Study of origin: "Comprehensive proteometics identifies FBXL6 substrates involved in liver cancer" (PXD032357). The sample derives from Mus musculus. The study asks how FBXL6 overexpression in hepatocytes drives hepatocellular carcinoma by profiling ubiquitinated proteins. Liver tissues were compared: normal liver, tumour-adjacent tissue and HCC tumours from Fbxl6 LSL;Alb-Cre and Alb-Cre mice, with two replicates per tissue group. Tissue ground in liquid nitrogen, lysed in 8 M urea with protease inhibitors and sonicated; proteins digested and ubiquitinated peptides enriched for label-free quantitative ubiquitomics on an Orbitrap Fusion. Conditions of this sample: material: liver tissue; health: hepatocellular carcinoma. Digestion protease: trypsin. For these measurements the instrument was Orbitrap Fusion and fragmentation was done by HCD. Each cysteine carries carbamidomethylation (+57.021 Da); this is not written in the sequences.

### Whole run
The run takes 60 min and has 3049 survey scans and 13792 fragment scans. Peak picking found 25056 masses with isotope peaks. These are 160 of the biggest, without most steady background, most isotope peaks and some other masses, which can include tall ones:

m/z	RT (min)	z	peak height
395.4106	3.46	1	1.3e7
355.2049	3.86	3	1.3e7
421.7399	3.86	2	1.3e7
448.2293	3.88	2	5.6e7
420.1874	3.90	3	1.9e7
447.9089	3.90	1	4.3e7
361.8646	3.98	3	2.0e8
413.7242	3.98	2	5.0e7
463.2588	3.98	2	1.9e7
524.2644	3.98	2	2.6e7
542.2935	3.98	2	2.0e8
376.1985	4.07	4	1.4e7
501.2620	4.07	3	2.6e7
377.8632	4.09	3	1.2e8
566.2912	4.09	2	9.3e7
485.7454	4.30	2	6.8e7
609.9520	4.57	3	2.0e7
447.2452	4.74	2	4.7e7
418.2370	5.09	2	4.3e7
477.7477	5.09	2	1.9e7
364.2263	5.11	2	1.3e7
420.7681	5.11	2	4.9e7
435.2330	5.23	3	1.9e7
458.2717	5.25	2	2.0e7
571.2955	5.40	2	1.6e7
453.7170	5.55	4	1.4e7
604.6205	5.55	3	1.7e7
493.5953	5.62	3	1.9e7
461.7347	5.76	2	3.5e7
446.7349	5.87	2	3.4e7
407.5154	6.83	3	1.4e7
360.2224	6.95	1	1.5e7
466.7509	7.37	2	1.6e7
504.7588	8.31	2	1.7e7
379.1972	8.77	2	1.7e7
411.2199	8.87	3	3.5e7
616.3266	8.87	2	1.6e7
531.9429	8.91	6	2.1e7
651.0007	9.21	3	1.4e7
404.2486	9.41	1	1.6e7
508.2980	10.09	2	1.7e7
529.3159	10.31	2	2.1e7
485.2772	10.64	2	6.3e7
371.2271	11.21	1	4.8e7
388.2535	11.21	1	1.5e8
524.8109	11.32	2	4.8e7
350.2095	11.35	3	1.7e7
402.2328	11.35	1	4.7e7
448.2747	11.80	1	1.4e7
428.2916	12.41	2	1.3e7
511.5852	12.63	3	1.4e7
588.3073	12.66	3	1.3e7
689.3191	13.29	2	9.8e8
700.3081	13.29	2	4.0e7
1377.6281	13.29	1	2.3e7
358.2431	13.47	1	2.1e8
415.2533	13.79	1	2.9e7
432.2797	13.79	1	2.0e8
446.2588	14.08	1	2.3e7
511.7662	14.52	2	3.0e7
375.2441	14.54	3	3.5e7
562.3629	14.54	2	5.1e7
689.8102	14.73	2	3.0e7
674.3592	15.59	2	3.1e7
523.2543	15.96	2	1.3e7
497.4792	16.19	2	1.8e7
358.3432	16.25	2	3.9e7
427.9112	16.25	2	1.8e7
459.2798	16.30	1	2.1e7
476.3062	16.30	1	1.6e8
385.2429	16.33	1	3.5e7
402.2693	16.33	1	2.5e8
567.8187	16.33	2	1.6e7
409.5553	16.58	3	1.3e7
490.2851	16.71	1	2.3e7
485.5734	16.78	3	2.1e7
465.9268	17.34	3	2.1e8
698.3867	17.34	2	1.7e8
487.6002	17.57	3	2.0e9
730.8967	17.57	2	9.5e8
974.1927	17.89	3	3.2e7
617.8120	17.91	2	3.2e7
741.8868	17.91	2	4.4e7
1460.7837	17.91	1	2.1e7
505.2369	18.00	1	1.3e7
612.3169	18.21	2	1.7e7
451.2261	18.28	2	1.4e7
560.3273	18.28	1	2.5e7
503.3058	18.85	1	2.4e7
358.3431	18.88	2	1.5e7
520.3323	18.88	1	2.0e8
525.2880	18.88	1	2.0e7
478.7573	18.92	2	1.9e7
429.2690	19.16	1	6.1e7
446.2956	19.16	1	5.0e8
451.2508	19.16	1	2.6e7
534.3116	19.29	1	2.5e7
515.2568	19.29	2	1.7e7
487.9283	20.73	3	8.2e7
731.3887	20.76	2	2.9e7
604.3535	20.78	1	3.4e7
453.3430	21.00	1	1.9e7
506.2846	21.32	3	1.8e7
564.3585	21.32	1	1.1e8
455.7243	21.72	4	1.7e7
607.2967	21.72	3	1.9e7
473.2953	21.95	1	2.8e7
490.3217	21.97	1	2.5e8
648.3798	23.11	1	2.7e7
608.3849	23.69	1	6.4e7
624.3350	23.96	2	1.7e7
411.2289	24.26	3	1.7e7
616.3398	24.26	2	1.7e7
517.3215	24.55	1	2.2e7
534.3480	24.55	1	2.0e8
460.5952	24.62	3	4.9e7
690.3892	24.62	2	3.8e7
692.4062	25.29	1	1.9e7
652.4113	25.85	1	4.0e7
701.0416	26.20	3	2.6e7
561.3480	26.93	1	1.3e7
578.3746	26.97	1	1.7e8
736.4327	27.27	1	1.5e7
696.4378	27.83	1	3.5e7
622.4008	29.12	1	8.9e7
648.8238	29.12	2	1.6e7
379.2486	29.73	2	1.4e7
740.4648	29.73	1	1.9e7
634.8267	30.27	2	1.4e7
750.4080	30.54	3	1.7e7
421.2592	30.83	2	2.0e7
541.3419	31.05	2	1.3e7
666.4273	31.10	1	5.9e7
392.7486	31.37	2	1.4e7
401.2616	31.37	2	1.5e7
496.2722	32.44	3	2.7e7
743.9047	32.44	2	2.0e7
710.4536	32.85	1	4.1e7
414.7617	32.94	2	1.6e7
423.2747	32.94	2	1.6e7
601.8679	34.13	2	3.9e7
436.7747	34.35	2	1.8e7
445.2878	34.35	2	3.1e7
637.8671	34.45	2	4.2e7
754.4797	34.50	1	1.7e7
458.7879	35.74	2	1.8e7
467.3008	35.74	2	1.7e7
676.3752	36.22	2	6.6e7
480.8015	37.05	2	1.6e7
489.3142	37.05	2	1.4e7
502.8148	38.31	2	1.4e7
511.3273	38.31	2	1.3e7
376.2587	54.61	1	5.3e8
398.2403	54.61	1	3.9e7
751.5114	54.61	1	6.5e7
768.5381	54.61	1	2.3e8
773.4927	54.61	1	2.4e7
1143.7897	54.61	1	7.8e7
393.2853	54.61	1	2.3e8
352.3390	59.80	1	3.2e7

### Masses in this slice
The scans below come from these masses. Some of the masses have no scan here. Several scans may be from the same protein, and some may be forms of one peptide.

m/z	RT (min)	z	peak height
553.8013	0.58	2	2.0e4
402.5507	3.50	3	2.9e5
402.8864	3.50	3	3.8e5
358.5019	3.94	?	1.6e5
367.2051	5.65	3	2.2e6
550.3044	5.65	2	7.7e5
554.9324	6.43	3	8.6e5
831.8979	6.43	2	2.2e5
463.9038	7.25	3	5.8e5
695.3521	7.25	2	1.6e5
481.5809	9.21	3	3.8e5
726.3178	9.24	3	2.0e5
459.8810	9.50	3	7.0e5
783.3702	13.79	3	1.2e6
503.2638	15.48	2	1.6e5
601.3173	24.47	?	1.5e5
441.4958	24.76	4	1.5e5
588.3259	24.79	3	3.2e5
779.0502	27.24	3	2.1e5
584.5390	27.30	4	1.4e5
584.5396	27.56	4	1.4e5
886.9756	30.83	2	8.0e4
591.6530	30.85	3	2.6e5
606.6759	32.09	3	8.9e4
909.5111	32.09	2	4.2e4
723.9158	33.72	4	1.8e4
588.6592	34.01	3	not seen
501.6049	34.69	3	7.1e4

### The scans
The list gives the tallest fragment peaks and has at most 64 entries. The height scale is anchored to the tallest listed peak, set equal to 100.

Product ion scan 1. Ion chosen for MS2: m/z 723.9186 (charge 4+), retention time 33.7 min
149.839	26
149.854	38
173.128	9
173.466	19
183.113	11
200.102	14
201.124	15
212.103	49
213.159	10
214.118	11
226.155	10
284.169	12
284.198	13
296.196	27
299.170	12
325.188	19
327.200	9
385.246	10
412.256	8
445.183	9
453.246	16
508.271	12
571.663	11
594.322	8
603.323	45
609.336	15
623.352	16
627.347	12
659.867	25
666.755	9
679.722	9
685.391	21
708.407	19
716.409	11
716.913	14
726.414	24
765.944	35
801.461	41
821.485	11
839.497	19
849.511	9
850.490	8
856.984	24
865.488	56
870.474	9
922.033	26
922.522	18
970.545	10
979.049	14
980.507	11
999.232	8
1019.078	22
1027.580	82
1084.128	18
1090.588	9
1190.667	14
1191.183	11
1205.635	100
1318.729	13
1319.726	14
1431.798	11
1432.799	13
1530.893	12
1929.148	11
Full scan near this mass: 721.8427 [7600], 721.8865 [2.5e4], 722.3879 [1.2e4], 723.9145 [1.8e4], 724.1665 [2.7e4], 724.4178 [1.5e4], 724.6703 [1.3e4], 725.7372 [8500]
Candidate sequences:
  VTIAQGGVLPNIQAVLLPKK(gg)TESHHK 80%
  VTIAQGGVLPNIQAVLLPK(gg)KTESHHK 20%
The site of the modification is ambiguous.
What each peak is under the best match:
173.128 a2
183.113 b2-H2O
200.102 internal-AQ
201.124 b2
212.103 internal-PN
213.159 internal-VL
214.118 internal-GGV
226.155 internal-PK
284.169 y2
284.198 internal-AVL
296.196 b3-H2O
299.170 internal-QAV
325.188 internal-LPN
385.246 b4
412.256 internal-IQAV
453.246 internal-PNIQ
508.271 y4
594.322 y9-H2O(2+)
603.323 y9(2+)
609.336 b7-H2O
623.352 internal-PNIQAV
627.347 b7
659.867 y10(2+)
685.391 y17(3+)
708.407 b8-H2O
716.409 y11(2+)
716.913 y11(2+) iso1
726.414 b8
765.944 y12(2+)
801.461 y13(2+)
821.485 b9-H2O
839.497 b9
856.984 y14-NH3(2+)
865.488 y14(2+)
922.033 y15(2+)
970.545 y16-NH3(2+)
979.049 y16(2+)
980.507 y7
1019.078 y17-NH3(2+)
1027.580 y17(2+)
1084.128 y18(2+)
1090.588 y8-H2O
1190.667 y21(2+)
1205.635 y9
1318.729 y10
1319.726 y10 iso1
1431.798 y11
1432.799 y11 iso1
1530.893 y12

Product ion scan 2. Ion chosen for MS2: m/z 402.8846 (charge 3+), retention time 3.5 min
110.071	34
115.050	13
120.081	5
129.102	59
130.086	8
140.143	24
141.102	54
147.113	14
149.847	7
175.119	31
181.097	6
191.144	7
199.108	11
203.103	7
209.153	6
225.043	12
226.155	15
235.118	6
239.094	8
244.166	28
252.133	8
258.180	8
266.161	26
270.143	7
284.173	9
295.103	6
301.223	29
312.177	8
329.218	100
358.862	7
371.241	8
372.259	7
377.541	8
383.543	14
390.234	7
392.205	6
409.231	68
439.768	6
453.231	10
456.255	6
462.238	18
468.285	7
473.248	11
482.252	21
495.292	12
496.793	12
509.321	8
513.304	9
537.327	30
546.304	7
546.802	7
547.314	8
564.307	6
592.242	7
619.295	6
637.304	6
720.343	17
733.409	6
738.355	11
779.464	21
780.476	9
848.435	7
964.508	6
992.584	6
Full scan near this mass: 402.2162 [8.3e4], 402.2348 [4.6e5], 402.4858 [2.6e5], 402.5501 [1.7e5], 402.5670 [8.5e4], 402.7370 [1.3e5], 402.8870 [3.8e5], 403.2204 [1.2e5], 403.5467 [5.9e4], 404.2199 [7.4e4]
Candidate sequences:
  K(gg)TESHHKPK isolated at M+1 90%
What each peak is:
110.071 Imm-H
129.102 y1-H2O
130.086 y1-NH3
147.113 y1
226.155 y2-H2O
244.166 y2
372.259 y3
473.248 y8-H2O(2+)
482.252 y8(2+)
509.321 y4
733.409 y6

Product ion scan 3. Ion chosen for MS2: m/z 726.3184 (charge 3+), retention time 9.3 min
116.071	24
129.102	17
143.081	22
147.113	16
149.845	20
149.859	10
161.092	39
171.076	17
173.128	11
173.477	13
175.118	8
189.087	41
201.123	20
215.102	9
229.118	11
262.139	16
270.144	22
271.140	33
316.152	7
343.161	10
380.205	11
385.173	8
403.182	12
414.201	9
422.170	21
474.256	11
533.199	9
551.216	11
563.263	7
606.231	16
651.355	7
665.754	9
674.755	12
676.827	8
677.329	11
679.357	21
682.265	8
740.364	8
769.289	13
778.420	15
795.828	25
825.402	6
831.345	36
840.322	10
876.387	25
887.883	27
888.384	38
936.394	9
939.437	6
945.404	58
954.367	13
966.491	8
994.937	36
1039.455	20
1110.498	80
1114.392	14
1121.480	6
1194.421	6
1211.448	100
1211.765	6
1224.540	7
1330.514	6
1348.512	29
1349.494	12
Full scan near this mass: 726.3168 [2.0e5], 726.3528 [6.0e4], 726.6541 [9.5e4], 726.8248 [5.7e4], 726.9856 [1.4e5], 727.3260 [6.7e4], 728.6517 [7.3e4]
Candidate sequences:
  STVDLAK(gg)HPCNASMECDK 99%
What each peak is:
129.102 y1-H2O
147.113 y1
161.092 a2
171.076 b2-H2O
173.128 internal-TV-CO
189.087 b2
201.123 internal-TV
215.102 internal-VD
229.118 internal-DL
262.139 y2
270.144 b3-H2O
316.152 internal-TVD
380.205 internal-K(gg)H
385.173 b4-H2O
403.182 b4
422.170 y3
533.199 y4-H2O
551.216 y4
606.231 y10(2+)
665.754 y11-H2O(2+)
674.755 y11(2+)
682.265 y5
769.289 y6
795.828 y12(2+)
831.345 y13(2+)
840.322 y7
887.883 y14(2+)
888.384 y14(2+) iso1
936.394 y15-H2O(2+)
945.404 y15(2+)
954.367 y8
966.491 b8
994.937 y16(2+)
1114.392 y9
1194.421 y10-NH3
1211.448 y10
1330.514 y11-H2O
1348.512 y11

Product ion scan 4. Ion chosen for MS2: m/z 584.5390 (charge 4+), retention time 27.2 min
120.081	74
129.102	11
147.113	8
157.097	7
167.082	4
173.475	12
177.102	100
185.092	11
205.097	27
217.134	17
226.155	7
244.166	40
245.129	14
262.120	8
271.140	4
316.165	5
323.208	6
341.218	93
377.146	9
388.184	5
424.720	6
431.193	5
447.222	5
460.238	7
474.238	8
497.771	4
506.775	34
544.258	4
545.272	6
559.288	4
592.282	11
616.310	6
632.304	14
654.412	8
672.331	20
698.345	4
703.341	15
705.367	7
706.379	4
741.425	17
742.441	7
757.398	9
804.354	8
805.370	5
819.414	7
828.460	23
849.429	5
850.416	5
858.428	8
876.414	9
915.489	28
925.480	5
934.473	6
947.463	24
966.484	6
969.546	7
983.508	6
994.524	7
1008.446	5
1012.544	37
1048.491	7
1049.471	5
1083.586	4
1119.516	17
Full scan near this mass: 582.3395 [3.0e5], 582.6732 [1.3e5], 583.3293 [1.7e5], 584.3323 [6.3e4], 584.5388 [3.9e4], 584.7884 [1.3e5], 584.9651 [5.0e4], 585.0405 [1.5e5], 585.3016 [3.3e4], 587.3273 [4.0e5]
Candidate sequences:
  GFGDPFSGKDPFAPSSSAK(gg)PPK 99%
What each peak is:
120.081 Imm-F
129.102 y1-H2O
147.113 y1
157.097 internal-PS-CO
167.082 internal-PS-H2O
177.102 a2
185.092 internal-PS
205.097 b2
217.134 internal-PF-CO
226.155 y2-H2O
244.166 y2
245.129 internal-PF
262.120 b3
316.165 internal-PFA
323.208 y3-H2O
341.218 y3
377.146 b4
388.184 internal-SGKD
431.193 internal-DPFA
497.771 y9-H2O(2+)
506.775 y9(2+)
632.304 internal-PFSGKD
672.331 internal-PSSSAK(gg)
741.425 y6
828.460 y7
849.429 y16-NH3(2+)
915.489 y8
994.524 y9-H2O
1008.446 b10
1012.544 y9
1083.586 y10

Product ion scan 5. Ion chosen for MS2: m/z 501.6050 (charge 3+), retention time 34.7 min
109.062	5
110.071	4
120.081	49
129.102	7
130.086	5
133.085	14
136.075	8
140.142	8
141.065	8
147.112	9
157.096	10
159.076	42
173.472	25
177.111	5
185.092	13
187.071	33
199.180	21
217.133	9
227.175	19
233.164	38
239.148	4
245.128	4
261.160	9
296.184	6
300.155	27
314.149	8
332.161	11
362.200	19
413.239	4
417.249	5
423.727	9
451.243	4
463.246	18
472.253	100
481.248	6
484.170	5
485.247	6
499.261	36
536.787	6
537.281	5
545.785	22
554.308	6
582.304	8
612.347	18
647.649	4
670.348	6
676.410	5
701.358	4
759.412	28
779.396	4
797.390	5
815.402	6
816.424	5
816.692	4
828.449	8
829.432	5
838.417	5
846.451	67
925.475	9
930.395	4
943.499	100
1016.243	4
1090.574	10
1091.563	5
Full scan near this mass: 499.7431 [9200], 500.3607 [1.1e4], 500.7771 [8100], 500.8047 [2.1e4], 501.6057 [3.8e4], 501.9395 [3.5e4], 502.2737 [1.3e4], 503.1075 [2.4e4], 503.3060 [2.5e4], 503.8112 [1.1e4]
Candidate sequences:
  DAILFPSFIHSQK 50%
  DALLFPSFIHSQK 50%
These differ only by I and L, which have the same mass.
What each peak is under the best match:
110.071 Imm-H
120.081 Imm-F
129.102 y1-H2O
130.086 y1-NH3
147.112 y1
157.096 internal-PS-CO
159.076 a2
185.092 internal-PS
187.071 b2
199.180 internal-IL-CO
217.133 internal-FP-CO
227.175 internal-IL
233.164 internal-LF-CO
245.128 internal-FP
261.160 internal-LF
300.155 b3
314.149 internal-FPS-H2O
332.161 internal-FPS
362.200 y3
413.239 b4
423.727 y7(2+)
463.246 y8-H2O(2+)
472.253 y8(2+)
481.248 y4-H2O
485.247 internal-SFIH
499.261 y4
536.787 y9-H2O(2+)
545.785 y9(2+)
582.304 internal-PSFIH
612.347 y5
759.412 y6
846.451 y7
943.499 y8
1090.574 y9

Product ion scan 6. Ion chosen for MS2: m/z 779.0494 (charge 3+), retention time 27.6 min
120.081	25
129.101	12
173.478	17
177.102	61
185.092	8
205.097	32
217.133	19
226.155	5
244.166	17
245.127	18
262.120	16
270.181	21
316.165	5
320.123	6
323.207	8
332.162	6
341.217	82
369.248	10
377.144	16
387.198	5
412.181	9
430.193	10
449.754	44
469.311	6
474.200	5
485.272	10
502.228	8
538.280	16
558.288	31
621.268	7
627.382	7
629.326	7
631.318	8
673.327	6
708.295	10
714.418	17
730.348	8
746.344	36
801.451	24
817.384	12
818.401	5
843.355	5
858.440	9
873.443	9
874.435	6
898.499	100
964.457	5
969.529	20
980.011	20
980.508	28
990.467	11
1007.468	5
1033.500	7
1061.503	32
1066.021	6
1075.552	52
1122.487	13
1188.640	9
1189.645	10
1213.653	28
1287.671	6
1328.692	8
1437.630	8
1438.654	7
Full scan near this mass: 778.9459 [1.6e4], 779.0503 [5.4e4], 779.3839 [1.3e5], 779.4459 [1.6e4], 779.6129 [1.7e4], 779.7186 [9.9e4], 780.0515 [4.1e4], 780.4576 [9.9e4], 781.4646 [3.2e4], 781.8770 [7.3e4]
The same neutral mass as scan 4, at another charge and at about the same time. A modification may sit on another residue here, which would move the fragments between the two sites. Shared peaks include that scan's b2, b3, b4, y2 and y3.
Candidate sequences:
  GFGDPFSGK(gg)DPFAPSSSAKPPK 99%
What each peak is:
120.081 Imm-F
129.101 y1-H2O
177.102 a2
185.092 internal-PS
205.097 b2
217.133 internal-PF-CO
226.155 y2-H2O
244.166 y2
245.127 internal-PF
262.120 b3
316.165 internal-PFA
320.123 internal-FGD
323.207 y3-H2O
332.162 internal-PFS
341.217 y3
377.144 b4
387.198 internal-SGK(gg)
430.193 internal-PSSSA
449.754 y9(2+)
469.311 y4
474.200 b5
485.272 y10(2+)
502.228 internal-SGK(gg)D
558.288 internal-PSSSAK
621.268 b6
627.382 y6
631.318 internal-PFSGK(gg)
708.295 b7
714.418 y7
746.344 internal-PFSGK(gg)D
801.451 y8
898.499 y9
969.529 y10
980.011 y18(2+)
980.508 y18(2+) iso1
1007.468 b9
1066.021 y20(2+)
1122.487 b10
1213.653 y12
1328.692 y13
1437.630 b13

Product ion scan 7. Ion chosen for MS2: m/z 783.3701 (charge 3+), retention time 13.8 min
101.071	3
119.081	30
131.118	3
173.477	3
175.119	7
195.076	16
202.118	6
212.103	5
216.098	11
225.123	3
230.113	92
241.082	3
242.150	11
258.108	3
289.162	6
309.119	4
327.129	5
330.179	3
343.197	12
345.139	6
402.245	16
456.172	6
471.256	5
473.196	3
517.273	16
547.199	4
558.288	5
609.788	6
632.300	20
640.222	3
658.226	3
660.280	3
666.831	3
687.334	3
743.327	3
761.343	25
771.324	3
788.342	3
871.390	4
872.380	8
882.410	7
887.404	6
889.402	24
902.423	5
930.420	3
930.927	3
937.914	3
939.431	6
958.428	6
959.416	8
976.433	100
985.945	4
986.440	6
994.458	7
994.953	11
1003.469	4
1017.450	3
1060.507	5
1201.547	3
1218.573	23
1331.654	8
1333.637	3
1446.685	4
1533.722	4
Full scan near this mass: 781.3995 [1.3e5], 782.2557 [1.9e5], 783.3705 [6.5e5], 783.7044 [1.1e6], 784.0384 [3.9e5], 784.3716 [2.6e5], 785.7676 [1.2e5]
Candidate sequences:
  TQIQSQESDLK(gg)SQEDDLNR 99%
What each peak is:
101.071 Imm-Q
175.119 y1
202.118 a2
212.103 b2-H2O
216.098 internal-QS
230.113 b2
242.150 internal-QI
258.108 internal-QE
289.162 y2
327.129 internal-SQE-H2O
330.179 internal-K(gg)S
343.197 b3
345.139 internal-SQE
402.245 y3
471.256 b4
473.196 internal-QSQE
517.273 y4
558.288 b5
609.788 y9(2+)
632.300 y5
743.327 y6-H2O
761.343 y6
871.390 y7-H2O
872.380 y7-NH3
887.404 y14-NH3(2+)
889.402 y7
902.423 b8
930.420 y15-H2O(2+)
930.927 y15-H2O(2+) iso1
939.431 y15(2+)
958.428 y8-H2O
959.416 y8-NH3
976.433 y8
994.458 y16-H2O(2+)
994.953 y16-NH3(2+)
1017.450 b9
1201.547 y9-NH3
1218.573 y9
1331.654 y10
1446.685 y11
1533.722 y12

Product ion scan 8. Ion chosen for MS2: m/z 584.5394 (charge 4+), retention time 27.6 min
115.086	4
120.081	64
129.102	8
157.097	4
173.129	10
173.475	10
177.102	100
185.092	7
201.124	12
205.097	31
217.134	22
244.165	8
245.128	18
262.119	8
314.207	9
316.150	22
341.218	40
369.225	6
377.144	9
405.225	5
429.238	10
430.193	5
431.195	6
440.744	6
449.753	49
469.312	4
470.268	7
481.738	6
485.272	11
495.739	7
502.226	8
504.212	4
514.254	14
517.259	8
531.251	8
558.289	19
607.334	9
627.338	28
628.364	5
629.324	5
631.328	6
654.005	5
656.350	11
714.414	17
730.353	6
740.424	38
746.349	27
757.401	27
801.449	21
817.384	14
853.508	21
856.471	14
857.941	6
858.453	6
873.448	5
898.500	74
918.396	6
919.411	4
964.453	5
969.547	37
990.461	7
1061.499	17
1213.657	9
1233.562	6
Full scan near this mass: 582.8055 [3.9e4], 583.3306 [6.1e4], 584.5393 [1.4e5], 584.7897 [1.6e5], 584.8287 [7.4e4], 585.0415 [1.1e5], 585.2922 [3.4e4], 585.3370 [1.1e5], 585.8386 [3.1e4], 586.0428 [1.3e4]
The same precursor as scan 4 and at about the same time. A modification may sit on another residue here, which would move the fragments between the two sites. Recurring here: that scan's b2, b3, b4, y2 and y3.
Candidate sequences:
  GFGDPFSGK(gg)DPFAPSSSAKPPK 99%
What each peak is:
120.081 Imm-F
129.102 y1-H2O
157.097 internal-PS-CO
177.102 a2
185.092 internal-PS
205.097 b2
217.134 internal-PF-CO
244.165 y2
245.128 internal-PF
262.119 b3
341.218 y3
377.144 b4
405.225 y12(3+)
430.193 internal-PSSSA
431.195 internal-DPFA
440.744 y9-H2O(2+)
449.753 y9(2+)
469.312 y4
485.272 y10(2+)
502.226 internal-SGK(gg)D
558.289 internal-PSSSAK
607.334 y12(2+)
714.414 y7
730.353 b21(3+)
746.349 internal-PFSGK(gg)D
801.449 y8
857.941 y16(2+)
898.500 y9
1213.657 y12
Likely co-fragmented peptide: SDIIILAMHR, 2+, precursor 584.83. Ions: b3 316.150, b4 429.238, y4 514.254, y5 627.338, y6 740.424, y7 853.508

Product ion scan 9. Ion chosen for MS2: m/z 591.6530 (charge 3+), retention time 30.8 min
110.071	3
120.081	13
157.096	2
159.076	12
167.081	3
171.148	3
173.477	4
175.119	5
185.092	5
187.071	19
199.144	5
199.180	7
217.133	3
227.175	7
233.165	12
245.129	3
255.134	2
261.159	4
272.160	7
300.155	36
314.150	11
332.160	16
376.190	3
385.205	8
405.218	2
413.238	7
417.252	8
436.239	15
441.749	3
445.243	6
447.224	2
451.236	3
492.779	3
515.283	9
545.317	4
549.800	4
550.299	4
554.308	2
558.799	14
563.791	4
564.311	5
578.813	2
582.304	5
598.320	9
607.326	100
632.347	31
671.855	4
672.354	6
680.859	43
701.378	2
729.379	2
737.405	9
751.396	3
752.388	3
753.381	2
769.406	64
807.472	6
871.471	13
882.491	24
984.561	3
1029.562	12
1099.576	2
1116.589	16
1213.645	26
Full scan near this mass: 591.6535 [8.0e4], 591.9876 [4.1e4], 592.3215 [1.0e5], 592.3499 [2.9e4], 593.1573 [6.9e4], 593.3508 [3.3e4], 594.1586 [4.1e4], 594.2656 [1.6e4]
Candidate sequences:
  DAILFPSFIHSQK(gg)R 50%
  DALLFPSFIHSQK(gg)R 50%
These differ only by I and L, which have the same mass.
What each peak is under the best match:
110.071 Imm-H
120.081 Imm-F
157.096 internal-PS-CO
159.076 a2
167.081 internal-PS-H2O
175.119 y1
185.092 internal-PS
187.071 b2
199.180 internal-IL-CO
217.133 internal-FP-CO
227.175 internal-IL
233.165 internal-LF-CO
245.129 internal-FP
261.159 internal-LF
272.160 a3
300.155 b3
314.150 internal-FPS-H2O
332.160 internal-FPS
385.205 y5(2+)
413.238 b4
417.252 y2
441.749 y6(2+)
445.243 internal-LFPS
515.283 y7(2+)
545.317 y3
558.799 y8(2+)
582.304 internal-PSFIH
598.320 y9-H2O(2+)
607.326 y9(2+)
632.347 y4
671.855 y10-H2O(2+)
672.354 y10-H2O(2+) iso1
680.859 y10(2+)
737.405 y11(2+)
751.396 y5-H2O
769.406 y5
882.491 y6
1029.562 y7
1116.589 y8
1213.645 y9

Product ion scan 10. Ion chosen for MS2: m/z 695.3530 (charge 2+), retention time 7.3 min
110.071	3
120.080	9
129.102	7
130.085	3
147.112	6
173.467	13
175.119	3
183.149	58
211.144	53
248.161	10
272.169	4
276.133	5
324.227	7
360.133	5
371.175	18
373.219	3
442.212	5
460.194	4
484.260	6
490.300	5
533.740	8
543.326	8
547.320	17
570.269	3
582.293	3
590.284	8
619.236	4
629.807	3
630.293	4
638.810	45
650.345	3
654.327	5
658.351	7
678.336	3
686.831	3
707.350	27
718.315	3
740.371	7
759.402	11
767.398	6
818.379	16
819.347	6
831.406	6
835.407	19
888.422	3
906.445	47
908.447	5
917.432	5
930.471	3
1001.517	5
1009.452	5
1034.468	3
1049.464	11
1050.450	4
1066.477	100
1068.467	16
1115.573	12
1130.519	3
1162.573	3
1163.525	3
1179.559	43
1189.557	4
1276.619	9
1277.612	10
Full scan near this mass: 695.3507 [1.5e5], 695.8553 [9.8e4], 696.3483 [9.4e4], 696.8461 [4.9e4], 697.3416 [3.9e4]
Candidate sequences:
  LPICAQCGK(gg)TK 99%
What each peak is:
129.102 y1-H2O
130.085 y1-NH3
147.112 y1
183.149 a2
211.144 b2
248.161 y2
324.227 b3
360.133 internal-CAQ
371.175 internal-PIC
442.212 internal-PICA
460.194 internal-CGK(gg)
484.260 b4
490.300 y3
533.740 y8(2+)
547.320 y4
570.269 internal-PICAQ
590.284 y9(2+)
629.807 y10-H2O(2+)
630.293 y10-NH3(2+)
638.810 y10(2+)
707.350 y5
818.379 y6-NH3
835.407 y6
906.445 y7
1066.477 y8
1179.559 y9
1276.619 y10
1277.612 y10 iso1

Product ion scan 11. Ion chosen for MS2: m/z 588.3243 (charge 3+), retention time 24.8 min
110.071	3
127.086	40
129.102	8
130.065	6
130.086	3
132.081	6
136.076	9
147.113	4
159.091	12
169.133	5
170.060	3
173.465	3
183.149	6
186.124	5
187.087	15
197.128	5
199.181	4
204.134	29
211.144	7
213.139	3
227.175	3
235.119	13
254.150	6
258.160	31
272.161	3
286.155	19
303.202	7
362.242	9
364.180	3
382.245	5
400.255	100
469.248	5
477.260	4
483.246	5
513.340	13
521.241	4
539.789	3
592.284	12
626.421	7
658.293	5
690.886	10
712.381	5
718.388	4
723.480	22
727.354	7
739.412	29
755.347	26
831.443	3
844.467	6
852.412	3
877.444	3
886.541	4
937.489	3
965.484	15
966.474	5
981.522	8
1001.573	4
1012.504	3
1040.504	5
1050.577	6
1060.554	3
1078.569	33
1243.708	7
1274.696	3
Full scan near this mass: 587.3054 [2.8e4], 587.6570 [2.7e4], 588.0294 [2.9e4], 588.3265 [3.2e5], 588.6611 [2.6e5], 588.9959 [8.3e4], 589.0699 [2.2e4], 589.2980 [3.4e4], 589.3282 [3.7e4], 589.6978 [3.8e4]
Candidate sequences:
  VWPHK(gg)DYPLIPVGK 99%
What each peak is:
110.071 Imm-H
129.102 y1-H2O
130.086 y1-NH3
136.076 Imm-Y
147.113 y1
159.091 Imm-W
169.133 internal-PV-CO
183.149 internal-PL-CO
186.124 y2-H2O
197.128 internal-PV
199.181 internal-LI-CO
204.134 y2
211.144 internal-PL
227.175 internal-LI
235.119 internal-PH
254.150 internal-PVG
258.160 a2
286.155 b2
303.202 y3
362.242 y7(2+)
382.245 y4-H2O
400.255 y4
477.260 internal-PHK(gg)
513.340 y5
592.284 internal-PHK(gg)D
626.421 y6
658.293 internal-HK(gg)DY
690.886 y11(2+)
723.480 y7
739.412 y12(2+)
755.347 internal-PHK(gg)DY
886.541 y8
1001.573 y9
1012.504 a7
1040.504 b7
1243.708 y10

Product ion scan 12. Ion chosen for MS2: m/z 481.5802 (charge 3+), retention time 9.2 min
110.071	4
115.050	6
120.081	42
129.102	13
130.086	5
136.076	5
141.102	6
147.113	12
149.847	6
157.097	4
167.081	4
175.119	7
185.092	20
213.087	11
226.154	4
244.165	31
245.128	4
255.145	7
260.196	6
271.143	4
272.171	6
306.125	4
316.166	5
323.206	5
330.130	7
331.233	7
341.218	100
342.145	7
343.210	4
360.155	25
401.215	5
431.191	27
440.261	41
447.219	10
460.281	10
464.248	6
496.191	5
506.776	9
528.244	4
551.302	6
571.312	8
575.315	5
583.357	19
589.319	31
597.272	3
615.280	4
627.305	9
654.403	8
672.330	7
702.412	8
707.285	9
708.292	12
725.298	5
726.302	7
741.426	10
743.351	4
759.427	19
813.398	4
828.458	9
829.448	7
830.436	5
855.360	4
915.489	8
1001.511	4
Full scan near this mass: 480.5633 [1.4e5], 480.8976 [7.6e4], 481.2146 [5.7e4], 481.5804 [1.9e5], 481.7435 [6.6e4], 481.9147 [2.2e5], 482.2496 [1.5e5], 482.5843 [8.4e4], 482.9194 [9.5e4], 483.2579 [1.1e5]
Against scan 4, this peptide measures about 892.41 Da lighter. Shared peaks include that scan's y1, y2, y3, y6, y7, y8 and y9(2+).
Candidate sequences:
  DPFAPSSSAK(gg)PPK 99%
What each peak is:
120.081 Imm-F
129.102 y1-H2O
130.086 y1-NH3
147.113 y1
185.092 a2
213.087 b2
226.154 y2-H2O
244.165 y2
245.128 internal-PF
316.166 internal-PFA
323.206 y3-H2O
341.218 y3
342.145 b3-H2O
360.155 b3
401.215 internal-SAK(gg)
431.191 b4
506.776 y9(2+)
528.244 b5
583.357 y4
597.272 b6-H2O
615.280 b6
672.330 internal-PSSSAK(gg)
741.426 y6
828.458 y7
915.489 y8

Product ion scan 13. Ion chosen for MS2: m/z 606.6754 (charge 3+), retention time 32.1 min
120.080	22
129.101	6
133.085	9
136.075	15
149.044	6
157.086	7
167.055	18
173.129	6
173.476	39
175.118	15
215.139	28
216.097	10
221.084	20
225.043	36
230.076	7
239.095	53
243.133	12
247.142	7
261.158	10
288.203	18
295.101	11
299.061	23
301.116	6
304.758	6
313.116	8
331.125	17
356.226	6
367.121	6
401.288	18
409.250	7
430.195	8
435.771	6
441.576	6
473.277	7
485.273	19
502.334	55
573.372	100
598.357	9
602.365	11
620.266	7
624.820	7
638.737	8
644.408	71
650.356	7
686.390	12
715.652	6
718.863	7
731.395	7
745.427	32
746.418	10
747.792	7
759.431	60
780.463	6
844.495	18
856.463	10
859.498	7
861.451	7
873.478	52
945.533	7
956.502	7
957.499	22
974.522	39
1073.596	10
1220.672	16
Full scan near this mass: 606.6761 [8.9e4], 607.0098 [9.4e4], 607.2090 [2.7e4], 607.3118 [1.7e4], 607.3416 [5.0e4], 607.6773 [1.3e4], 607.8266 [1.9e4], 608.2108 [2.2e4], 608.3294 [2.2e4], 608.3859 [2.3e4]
Candidate sequences:
  LEK(gg)LFVTNDAATILR 99%
What each peak is:
120.080 Imm-F
175.118 y1
215.139 a2
216.097 internal-TN
230.076 internal-ND
243.133 b2
247.142 internal-FV
261.158 internal-LF
288.203 y2
301.116 internal-NDA
313.116 internal-TND-H2O
331.125 internal-TND
401.288 y3
430.195 internal-VTND
473.277 b7(2+)
485.273 b3
502.334 y4
573.372 y5
598.357 b4
602.365 internal-K(gg)LFV
644.408 y6
745.427 b5
759.431 y7
844.495 b6
856.463 y8-NH3
873.478 y8
945.533 b7
956.502 y9-H2O
957.499 y9-NH3
974.522 y9
1073.596 y10
1220.672 y11

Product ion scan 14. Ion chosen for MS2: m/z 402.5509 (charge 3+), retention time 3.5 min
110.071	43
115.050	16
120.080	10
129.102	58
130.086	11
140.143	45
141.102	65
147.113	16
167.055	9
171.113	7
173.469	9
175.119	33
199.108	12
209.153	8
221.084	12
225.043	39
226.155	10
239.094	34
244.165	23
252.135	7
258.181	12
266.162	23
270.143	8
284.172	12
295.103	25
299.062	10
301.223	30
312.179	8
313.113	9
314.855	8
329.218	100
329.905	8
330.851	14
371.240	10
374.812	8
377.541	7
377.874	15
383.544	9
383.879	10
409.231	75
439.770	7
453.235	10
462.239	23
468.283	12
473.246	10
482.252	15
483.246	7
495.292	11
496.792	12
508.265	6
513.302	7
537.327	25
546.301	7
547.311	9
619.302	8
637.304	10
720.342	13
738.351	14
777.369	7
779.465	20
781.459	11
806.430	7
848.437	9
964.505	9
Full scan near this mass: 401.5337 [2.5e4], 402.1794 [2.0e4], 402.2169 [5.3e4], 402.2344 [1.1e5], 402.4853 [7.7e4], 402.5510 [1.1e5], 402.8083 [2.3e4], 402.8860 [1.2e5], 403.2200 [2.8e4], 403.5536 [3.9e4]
Candidate sequences:
  KTESHHK(gg)PK 45%
  K(gg)TESHHKPK 45%
The site of the modification is ambiguous.
What each peak is under the best match:
110.071 Imm-H
129.102 y1-H2O
130.086 y1-NH3
147.113 y1
226.155 y2-H2O
244.165 y2
312.179 y4(2+)
720.342 b6

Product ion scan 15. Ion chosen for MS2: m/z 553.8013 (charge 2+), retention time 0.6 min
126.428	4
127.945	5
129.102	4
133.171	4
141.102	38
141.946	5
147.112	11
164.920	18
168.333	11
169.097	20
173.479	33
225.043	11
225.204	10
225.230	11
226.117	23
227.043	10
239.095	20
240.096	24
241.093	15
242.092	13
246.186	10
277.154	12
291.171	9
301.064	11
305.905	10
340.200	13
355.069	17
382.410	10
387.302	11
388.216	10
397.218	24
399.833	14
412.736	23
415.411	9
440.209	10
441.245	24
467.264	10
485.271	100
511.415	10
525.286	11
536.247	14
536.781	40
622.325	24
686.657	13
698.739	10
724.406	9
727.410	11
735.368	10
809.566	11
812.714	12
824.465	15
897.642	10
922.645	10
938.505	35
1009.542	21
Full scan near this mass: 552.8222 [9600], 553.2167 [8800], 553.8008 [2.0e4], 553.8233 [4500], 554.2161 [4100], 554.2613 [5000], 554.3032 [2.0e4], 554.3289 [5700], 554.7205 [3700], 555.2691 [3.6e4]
Candidate sequences:
  PAGGPK(gg)PPSGK 99%
What each peak is:
129.102 y1-H2O
141.102 a2
147.112 y1
169.097 b2
226.117 b3
291.171 y3
340.200 internal-PK(gg)
388.216 y4
397.218 internal-GPK(gg)
412.736 y7(2+)
441.245 y8(2+)
467.264 y5-H2O
485.271 y5
622.325 b6
727.410 y6
824.465 y7
938.505 y9
1009.542 y10

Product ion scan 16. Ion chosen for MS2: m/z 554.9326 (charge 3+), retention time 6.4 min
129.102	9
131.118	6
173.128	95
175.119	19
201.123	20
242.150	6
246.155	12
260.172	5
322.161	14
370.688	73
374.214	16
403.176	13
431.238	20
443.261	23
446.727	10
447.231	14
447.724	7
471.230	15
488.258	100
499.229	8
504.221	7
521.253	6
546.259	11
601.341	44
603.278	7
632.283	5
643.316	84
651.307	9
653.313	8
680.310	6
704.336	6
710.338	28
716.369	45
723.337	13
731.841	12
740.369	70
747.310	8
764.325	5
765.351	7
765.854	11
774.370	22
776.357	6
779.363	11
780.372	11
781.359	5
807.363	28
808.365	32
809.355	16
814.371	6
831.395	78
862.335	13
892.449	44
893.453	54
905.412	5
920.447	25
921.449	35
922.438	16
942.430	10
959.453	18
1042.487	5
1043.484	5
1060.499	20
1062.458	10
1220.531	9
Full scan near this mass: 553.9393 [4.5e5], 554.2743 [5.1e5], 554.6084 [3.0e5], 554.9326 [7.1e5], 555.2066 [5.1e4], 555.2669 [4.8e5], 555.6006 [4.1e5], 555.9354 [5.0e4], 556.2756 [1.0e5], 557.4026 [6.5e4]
Candidate sequences:
  SLK(gg)CTQDDINQAR 99%
What each peak is:
173.128 a2
175.119 y1
201.123 b2
246.155 y2
374.214 y3
403.176 internal-K(gg)C
443.261 b3
471.230 y4-NH3
488.258 y4
504.221 internal-K(gg)CT
601.341 y5
632.283 internal-K(gg)CTQ
704.336 b5
716.369 y6
731.841 y11(2+)
814.371 y7-NH3
831.395 y7
942.430 y8-NH3
959.453 y8
1042.487 y9-H2O
1043.484 y9-H2O iso1
1060.499 y9
1062.458 b8
1220.531 y10

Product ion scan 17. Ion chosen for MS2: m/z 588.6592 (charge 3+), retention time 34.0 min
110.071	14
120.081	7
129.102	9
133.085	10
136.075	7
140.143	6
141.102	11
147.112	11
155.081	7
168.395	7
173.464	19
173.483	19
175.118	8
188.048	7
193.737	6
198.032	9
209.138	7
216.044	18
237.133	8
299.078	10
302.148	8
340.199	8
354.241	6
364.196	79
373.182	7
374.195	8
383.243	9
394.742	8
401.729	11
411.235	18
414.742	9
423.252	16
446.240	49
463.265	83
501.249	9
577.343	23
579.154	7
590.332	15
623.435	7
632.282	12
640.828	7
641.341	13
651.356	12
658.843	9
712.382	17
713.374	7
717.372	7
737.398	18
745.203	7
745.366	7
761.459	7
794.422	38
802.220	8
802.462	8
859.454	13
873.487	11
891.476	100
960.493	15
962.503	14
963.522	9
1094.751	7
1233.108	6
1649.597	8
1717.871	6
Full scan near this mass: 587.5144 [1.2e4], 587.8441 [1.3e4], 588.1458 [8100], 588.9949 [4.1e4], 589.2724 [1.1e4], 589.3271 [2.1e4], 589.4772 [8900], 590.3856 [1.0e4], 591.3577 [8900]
Candidate sequences:
  (ac)-ALHVPK(gg)APGFAQMLK 99%
What each peak is:
110.071 Imm-H
120.081 Imm-F
129.102 y1-H2O
147.112 y1
155.081 internal-PG
209.138 internal-HV-CO
237.133 internal-HV
302.148 internal-PGF
340.199 internal-PK(gg)
364.196 b3
401.729 b6(2+)
411.235 internal-PK(gg)A
446.240 y8(2+)
463.265 b4
590.332 y5
632.282 internal-PGFAQM
651.356 y11(2+)
737.398 y6
794.422 y7
802.462 b6
873.487 b7
891.476 y8
962.503 y9

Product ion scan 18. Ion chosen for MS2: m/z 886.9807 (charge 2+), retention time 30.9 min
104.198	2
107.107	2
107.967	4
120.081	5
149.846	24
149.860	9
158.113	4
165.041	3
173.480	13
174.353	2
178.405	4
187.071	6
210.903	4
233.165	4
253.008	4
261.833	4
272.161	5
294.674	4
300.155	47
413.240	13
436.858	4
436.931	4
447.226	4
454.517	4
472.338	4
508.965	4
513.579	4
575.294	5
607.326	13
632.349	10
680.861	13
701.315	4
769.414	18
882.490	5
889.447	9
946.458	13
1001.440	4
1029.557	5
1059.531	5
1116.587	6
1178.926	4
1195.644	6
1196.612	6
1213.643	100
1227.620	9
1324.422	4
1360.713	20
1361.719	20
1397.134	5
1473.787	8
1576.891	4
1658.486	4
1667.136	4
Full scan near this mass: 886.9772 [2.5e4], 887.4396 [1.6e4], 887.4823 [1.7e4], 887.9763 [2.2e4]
Candidate sequences:
  DAILFPSFIHSQK(gg)R 45%
  DALLFPSFIHSQK(gg)R 45%
These differ only by I and L, which have the same mass.
What each peak is under the best match:
120.081 Imm-F
187.071 b2
272.161 a3
300.155 b3
413.240 b4
607.326 y9(2+)
632.349 y4
680.861 y10(2+)
769.414 y5
882.490 y6
1029.557 y7
1116.587 y8
1195.644 y9-H2O
1196.612 y9-NH3
1213.643 y9
1360.713 y10
1361.719 y10 iso1
1473.787 y11

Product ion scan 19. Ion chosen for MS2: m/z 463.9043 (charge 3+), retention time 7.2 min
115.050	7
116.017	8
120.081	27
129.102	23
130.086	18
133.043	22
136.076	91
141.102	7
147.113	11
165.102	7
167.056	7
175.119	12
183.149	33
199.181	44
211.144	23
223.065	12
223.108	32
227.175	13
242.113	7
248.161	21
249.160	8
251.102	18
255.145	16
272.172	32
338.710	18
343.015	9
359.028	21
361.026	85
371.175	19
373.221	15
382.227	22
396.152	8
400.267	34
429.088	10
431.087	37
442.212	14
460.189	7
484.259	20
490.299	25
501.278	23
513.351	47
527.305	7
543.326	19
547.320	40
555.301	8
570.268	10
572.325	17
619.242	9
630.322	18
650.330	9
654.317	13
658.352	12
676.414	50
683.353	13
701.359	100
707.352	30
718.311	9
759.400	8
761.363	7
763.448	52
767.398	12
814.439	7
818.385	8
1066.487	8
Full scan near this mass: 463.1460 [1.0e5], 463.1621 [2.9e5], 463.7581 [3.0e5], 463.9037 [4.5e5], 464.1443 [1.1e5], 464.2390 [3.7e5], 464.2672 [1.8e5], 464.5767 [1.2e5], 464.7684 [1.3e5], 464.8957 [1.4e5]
Same neutral mass as scan 10, in a different charge state and at about the same time. Shared peaks include scan 10's b2, b4, y1, y2, y3, y4, y5 and y8.
Candidate sequences:
  LPICAQCGK(gg)TK 99%
What each peak is:
129.102 y1-H2O
130.086 y1-NH3
133.043 Imm-C(cam)
147.113 y1
183.149 a2
211.144 b2
248.161 y2
484.259 b4
490.299 y3
527.305 a5
547.320 y4
555.301 b5
683.353 b6
707.352 y5
818.385 y6-NH3
1066.487 y8

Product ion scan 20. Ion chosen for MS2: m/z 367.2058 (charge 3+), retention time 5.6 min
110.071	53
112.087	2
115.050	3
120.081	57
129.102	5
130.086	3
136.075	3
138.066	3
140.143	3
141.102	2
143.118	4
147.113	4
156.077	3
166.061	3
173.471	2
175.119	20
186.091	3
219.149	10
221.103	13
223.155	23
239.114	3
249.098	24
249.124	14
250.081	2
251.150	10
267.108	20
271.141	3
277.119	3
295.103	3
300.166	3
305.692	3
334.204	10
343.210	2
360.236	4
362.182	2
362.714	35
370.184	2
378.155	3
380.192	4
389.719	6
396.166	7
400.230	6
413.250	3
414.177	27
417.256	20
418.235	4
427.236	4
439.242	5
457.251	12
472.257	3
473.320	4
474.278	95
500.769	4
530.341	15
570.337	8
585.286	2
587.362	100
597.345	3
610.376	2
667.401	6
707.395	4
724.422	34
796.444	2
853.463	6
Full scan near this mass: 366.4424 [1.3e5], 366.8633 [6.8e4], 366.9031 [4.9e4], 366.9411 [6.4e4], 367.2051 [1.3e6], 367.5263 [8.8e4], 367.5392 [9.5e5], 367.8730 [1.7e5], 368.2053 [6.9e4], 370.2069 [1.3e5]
Candidate sequences:
  VFEHIGK(gg)R 99%
What each peak is:
110.071 Imm-H
112.087 Imm-R-NH3
120.081 Imm-F
175.119 y1
219.149 a2
223.155 internal-HI-CO
239.114 internal-EH-CO
249.098 internal-EH-H2O
249.124 internal-FE-CO
251.150 internal-HI
267.108 internal-EH
277.119 internal-FE
300.166 internal-GK(gg)
362.182 internal-EHI-H2O
362.714 y5(2+)
380.192 internal-EHI
396.166 internal-FEH-H2O
400.230 y2-NH3
413.250 internal-IGK(gg)
414.177 internal-FEH
417.256 y2
418.235 y6-H2O(2+)
427.236 y6(2+)
457.251 y3-NH3
474.278 y3
500.769 y7(2+)
570.337 y4-NH3
587.362 y4
707.395 y5-NH3
724.422 y5
853.463 y6

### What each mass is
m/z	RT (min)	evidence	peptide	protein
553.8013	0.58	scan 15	PAGGPK(gg)PPSGK	Cct8
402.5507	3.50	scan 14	KTESHHK(gg)PK (site uncertain)	Hist1h2af
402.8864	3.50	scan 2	K(gg)TESHHKPK isolated at M+1	Hist1h2af
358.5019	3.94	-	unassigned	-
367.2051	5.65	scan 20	VFEHIGK(gg)R	Cat
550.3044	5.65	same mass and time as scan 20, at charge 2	VFEHIGK(gg)R	Cat
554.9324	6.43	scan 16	SLK(gg)CTQDDINQAR	Eps15l1
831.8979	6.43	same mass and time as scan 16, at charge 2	SLK(gg)CTQDDINQAR	Eps15l1
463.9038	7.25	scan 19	LPICAQCGK(gg)TK	Znf330
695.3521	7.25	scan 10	LPICAQCGK(gg)TK	Znf330
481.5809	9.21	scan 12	DPFAPSSSAK(gg)PPK	Eps15l1
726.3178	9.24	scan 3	STVDLAK(gg)HPCNASMECDK	Znf330
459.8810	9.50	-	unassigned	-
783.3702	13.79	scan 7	TQIQSQESDLK(gg)SQEDDLNR	Eps15l1
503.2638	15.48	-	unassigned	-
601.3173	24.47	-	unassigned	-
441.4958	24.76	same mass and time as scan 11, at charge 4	VWPHK(gg)DYPLIPVGK	Cat
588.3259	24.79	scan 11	VWPHK(gg)DYPLIPVGK	Cat
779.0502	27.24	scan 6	GFGDPFSGK(gg)DPFAPSSSAKPPK	Eps15l1
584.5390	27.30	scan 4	GFGDPFSGKDPFAPSSSAK(gg)PPK	Eps15l1
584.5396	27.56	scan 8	GFGDPFSGK(gg)DPFAPSSSAKPPK	Eps15l1
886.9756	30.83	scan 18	DAILFPSFIHSQK(gg)R (I or L uncertain)	Cat
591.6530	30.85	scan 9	DAILFPSFIHSQK(gg)R (I or L uncertain)	Cat
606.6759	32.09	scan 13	LEK(gg)LFVTNDAATILR	Cct8
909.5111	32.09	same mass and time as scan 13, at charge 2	LEK(gg)LFVTNDAATILR	Cct8
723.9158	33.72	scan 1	VTIAQGGVLPNIQAVLLPKK(gg)TESHHK (site uncertain)	Hist1h2af (or a close relative)
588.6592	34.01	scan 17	(ac)-ALHVPK(gg)APGFAQMLK	Cct8
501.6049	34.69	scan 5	DAILFPSFIHSQK (I or L uncertain)	Cat

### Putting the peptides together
- Scans 1, 2 and 14: 2 peptides of Histone H2A type 1-F (Hist1h2af, Q8CGP5). These scans cover residues 101-128 of its 130 residues. 1 of the peptides could also come from a close relative.
- Scans 3, 10 and 19: 2 peptides of Zinc finger protein 330 (Znf330, Q922H9). These scans cover residues 27-44 and 64-74 of its 316 residues.
- Scans 4, 6, 7, 8, 12 and 16: 4 peptides of Epidermal growth factor receptor substrate 15-like 1 (Eps15l1, Q60902). These scans cover residues 480-498, 530-542 and 828-849 of its 907 residues.
- Scans 5, 9, 11, 18 and 20: 4 peptides of Catalase (Cat, P24270). These scans cover residues 99-106, 157-170 and 302-315 of its 527 residues.
- Scans 13, 15 and 17: 3 peptides of T-complex protein 1 subunit theta (Cct8, P42932). These scans cover residues 2-16, 60-74 and 529-539 of its 548 residues.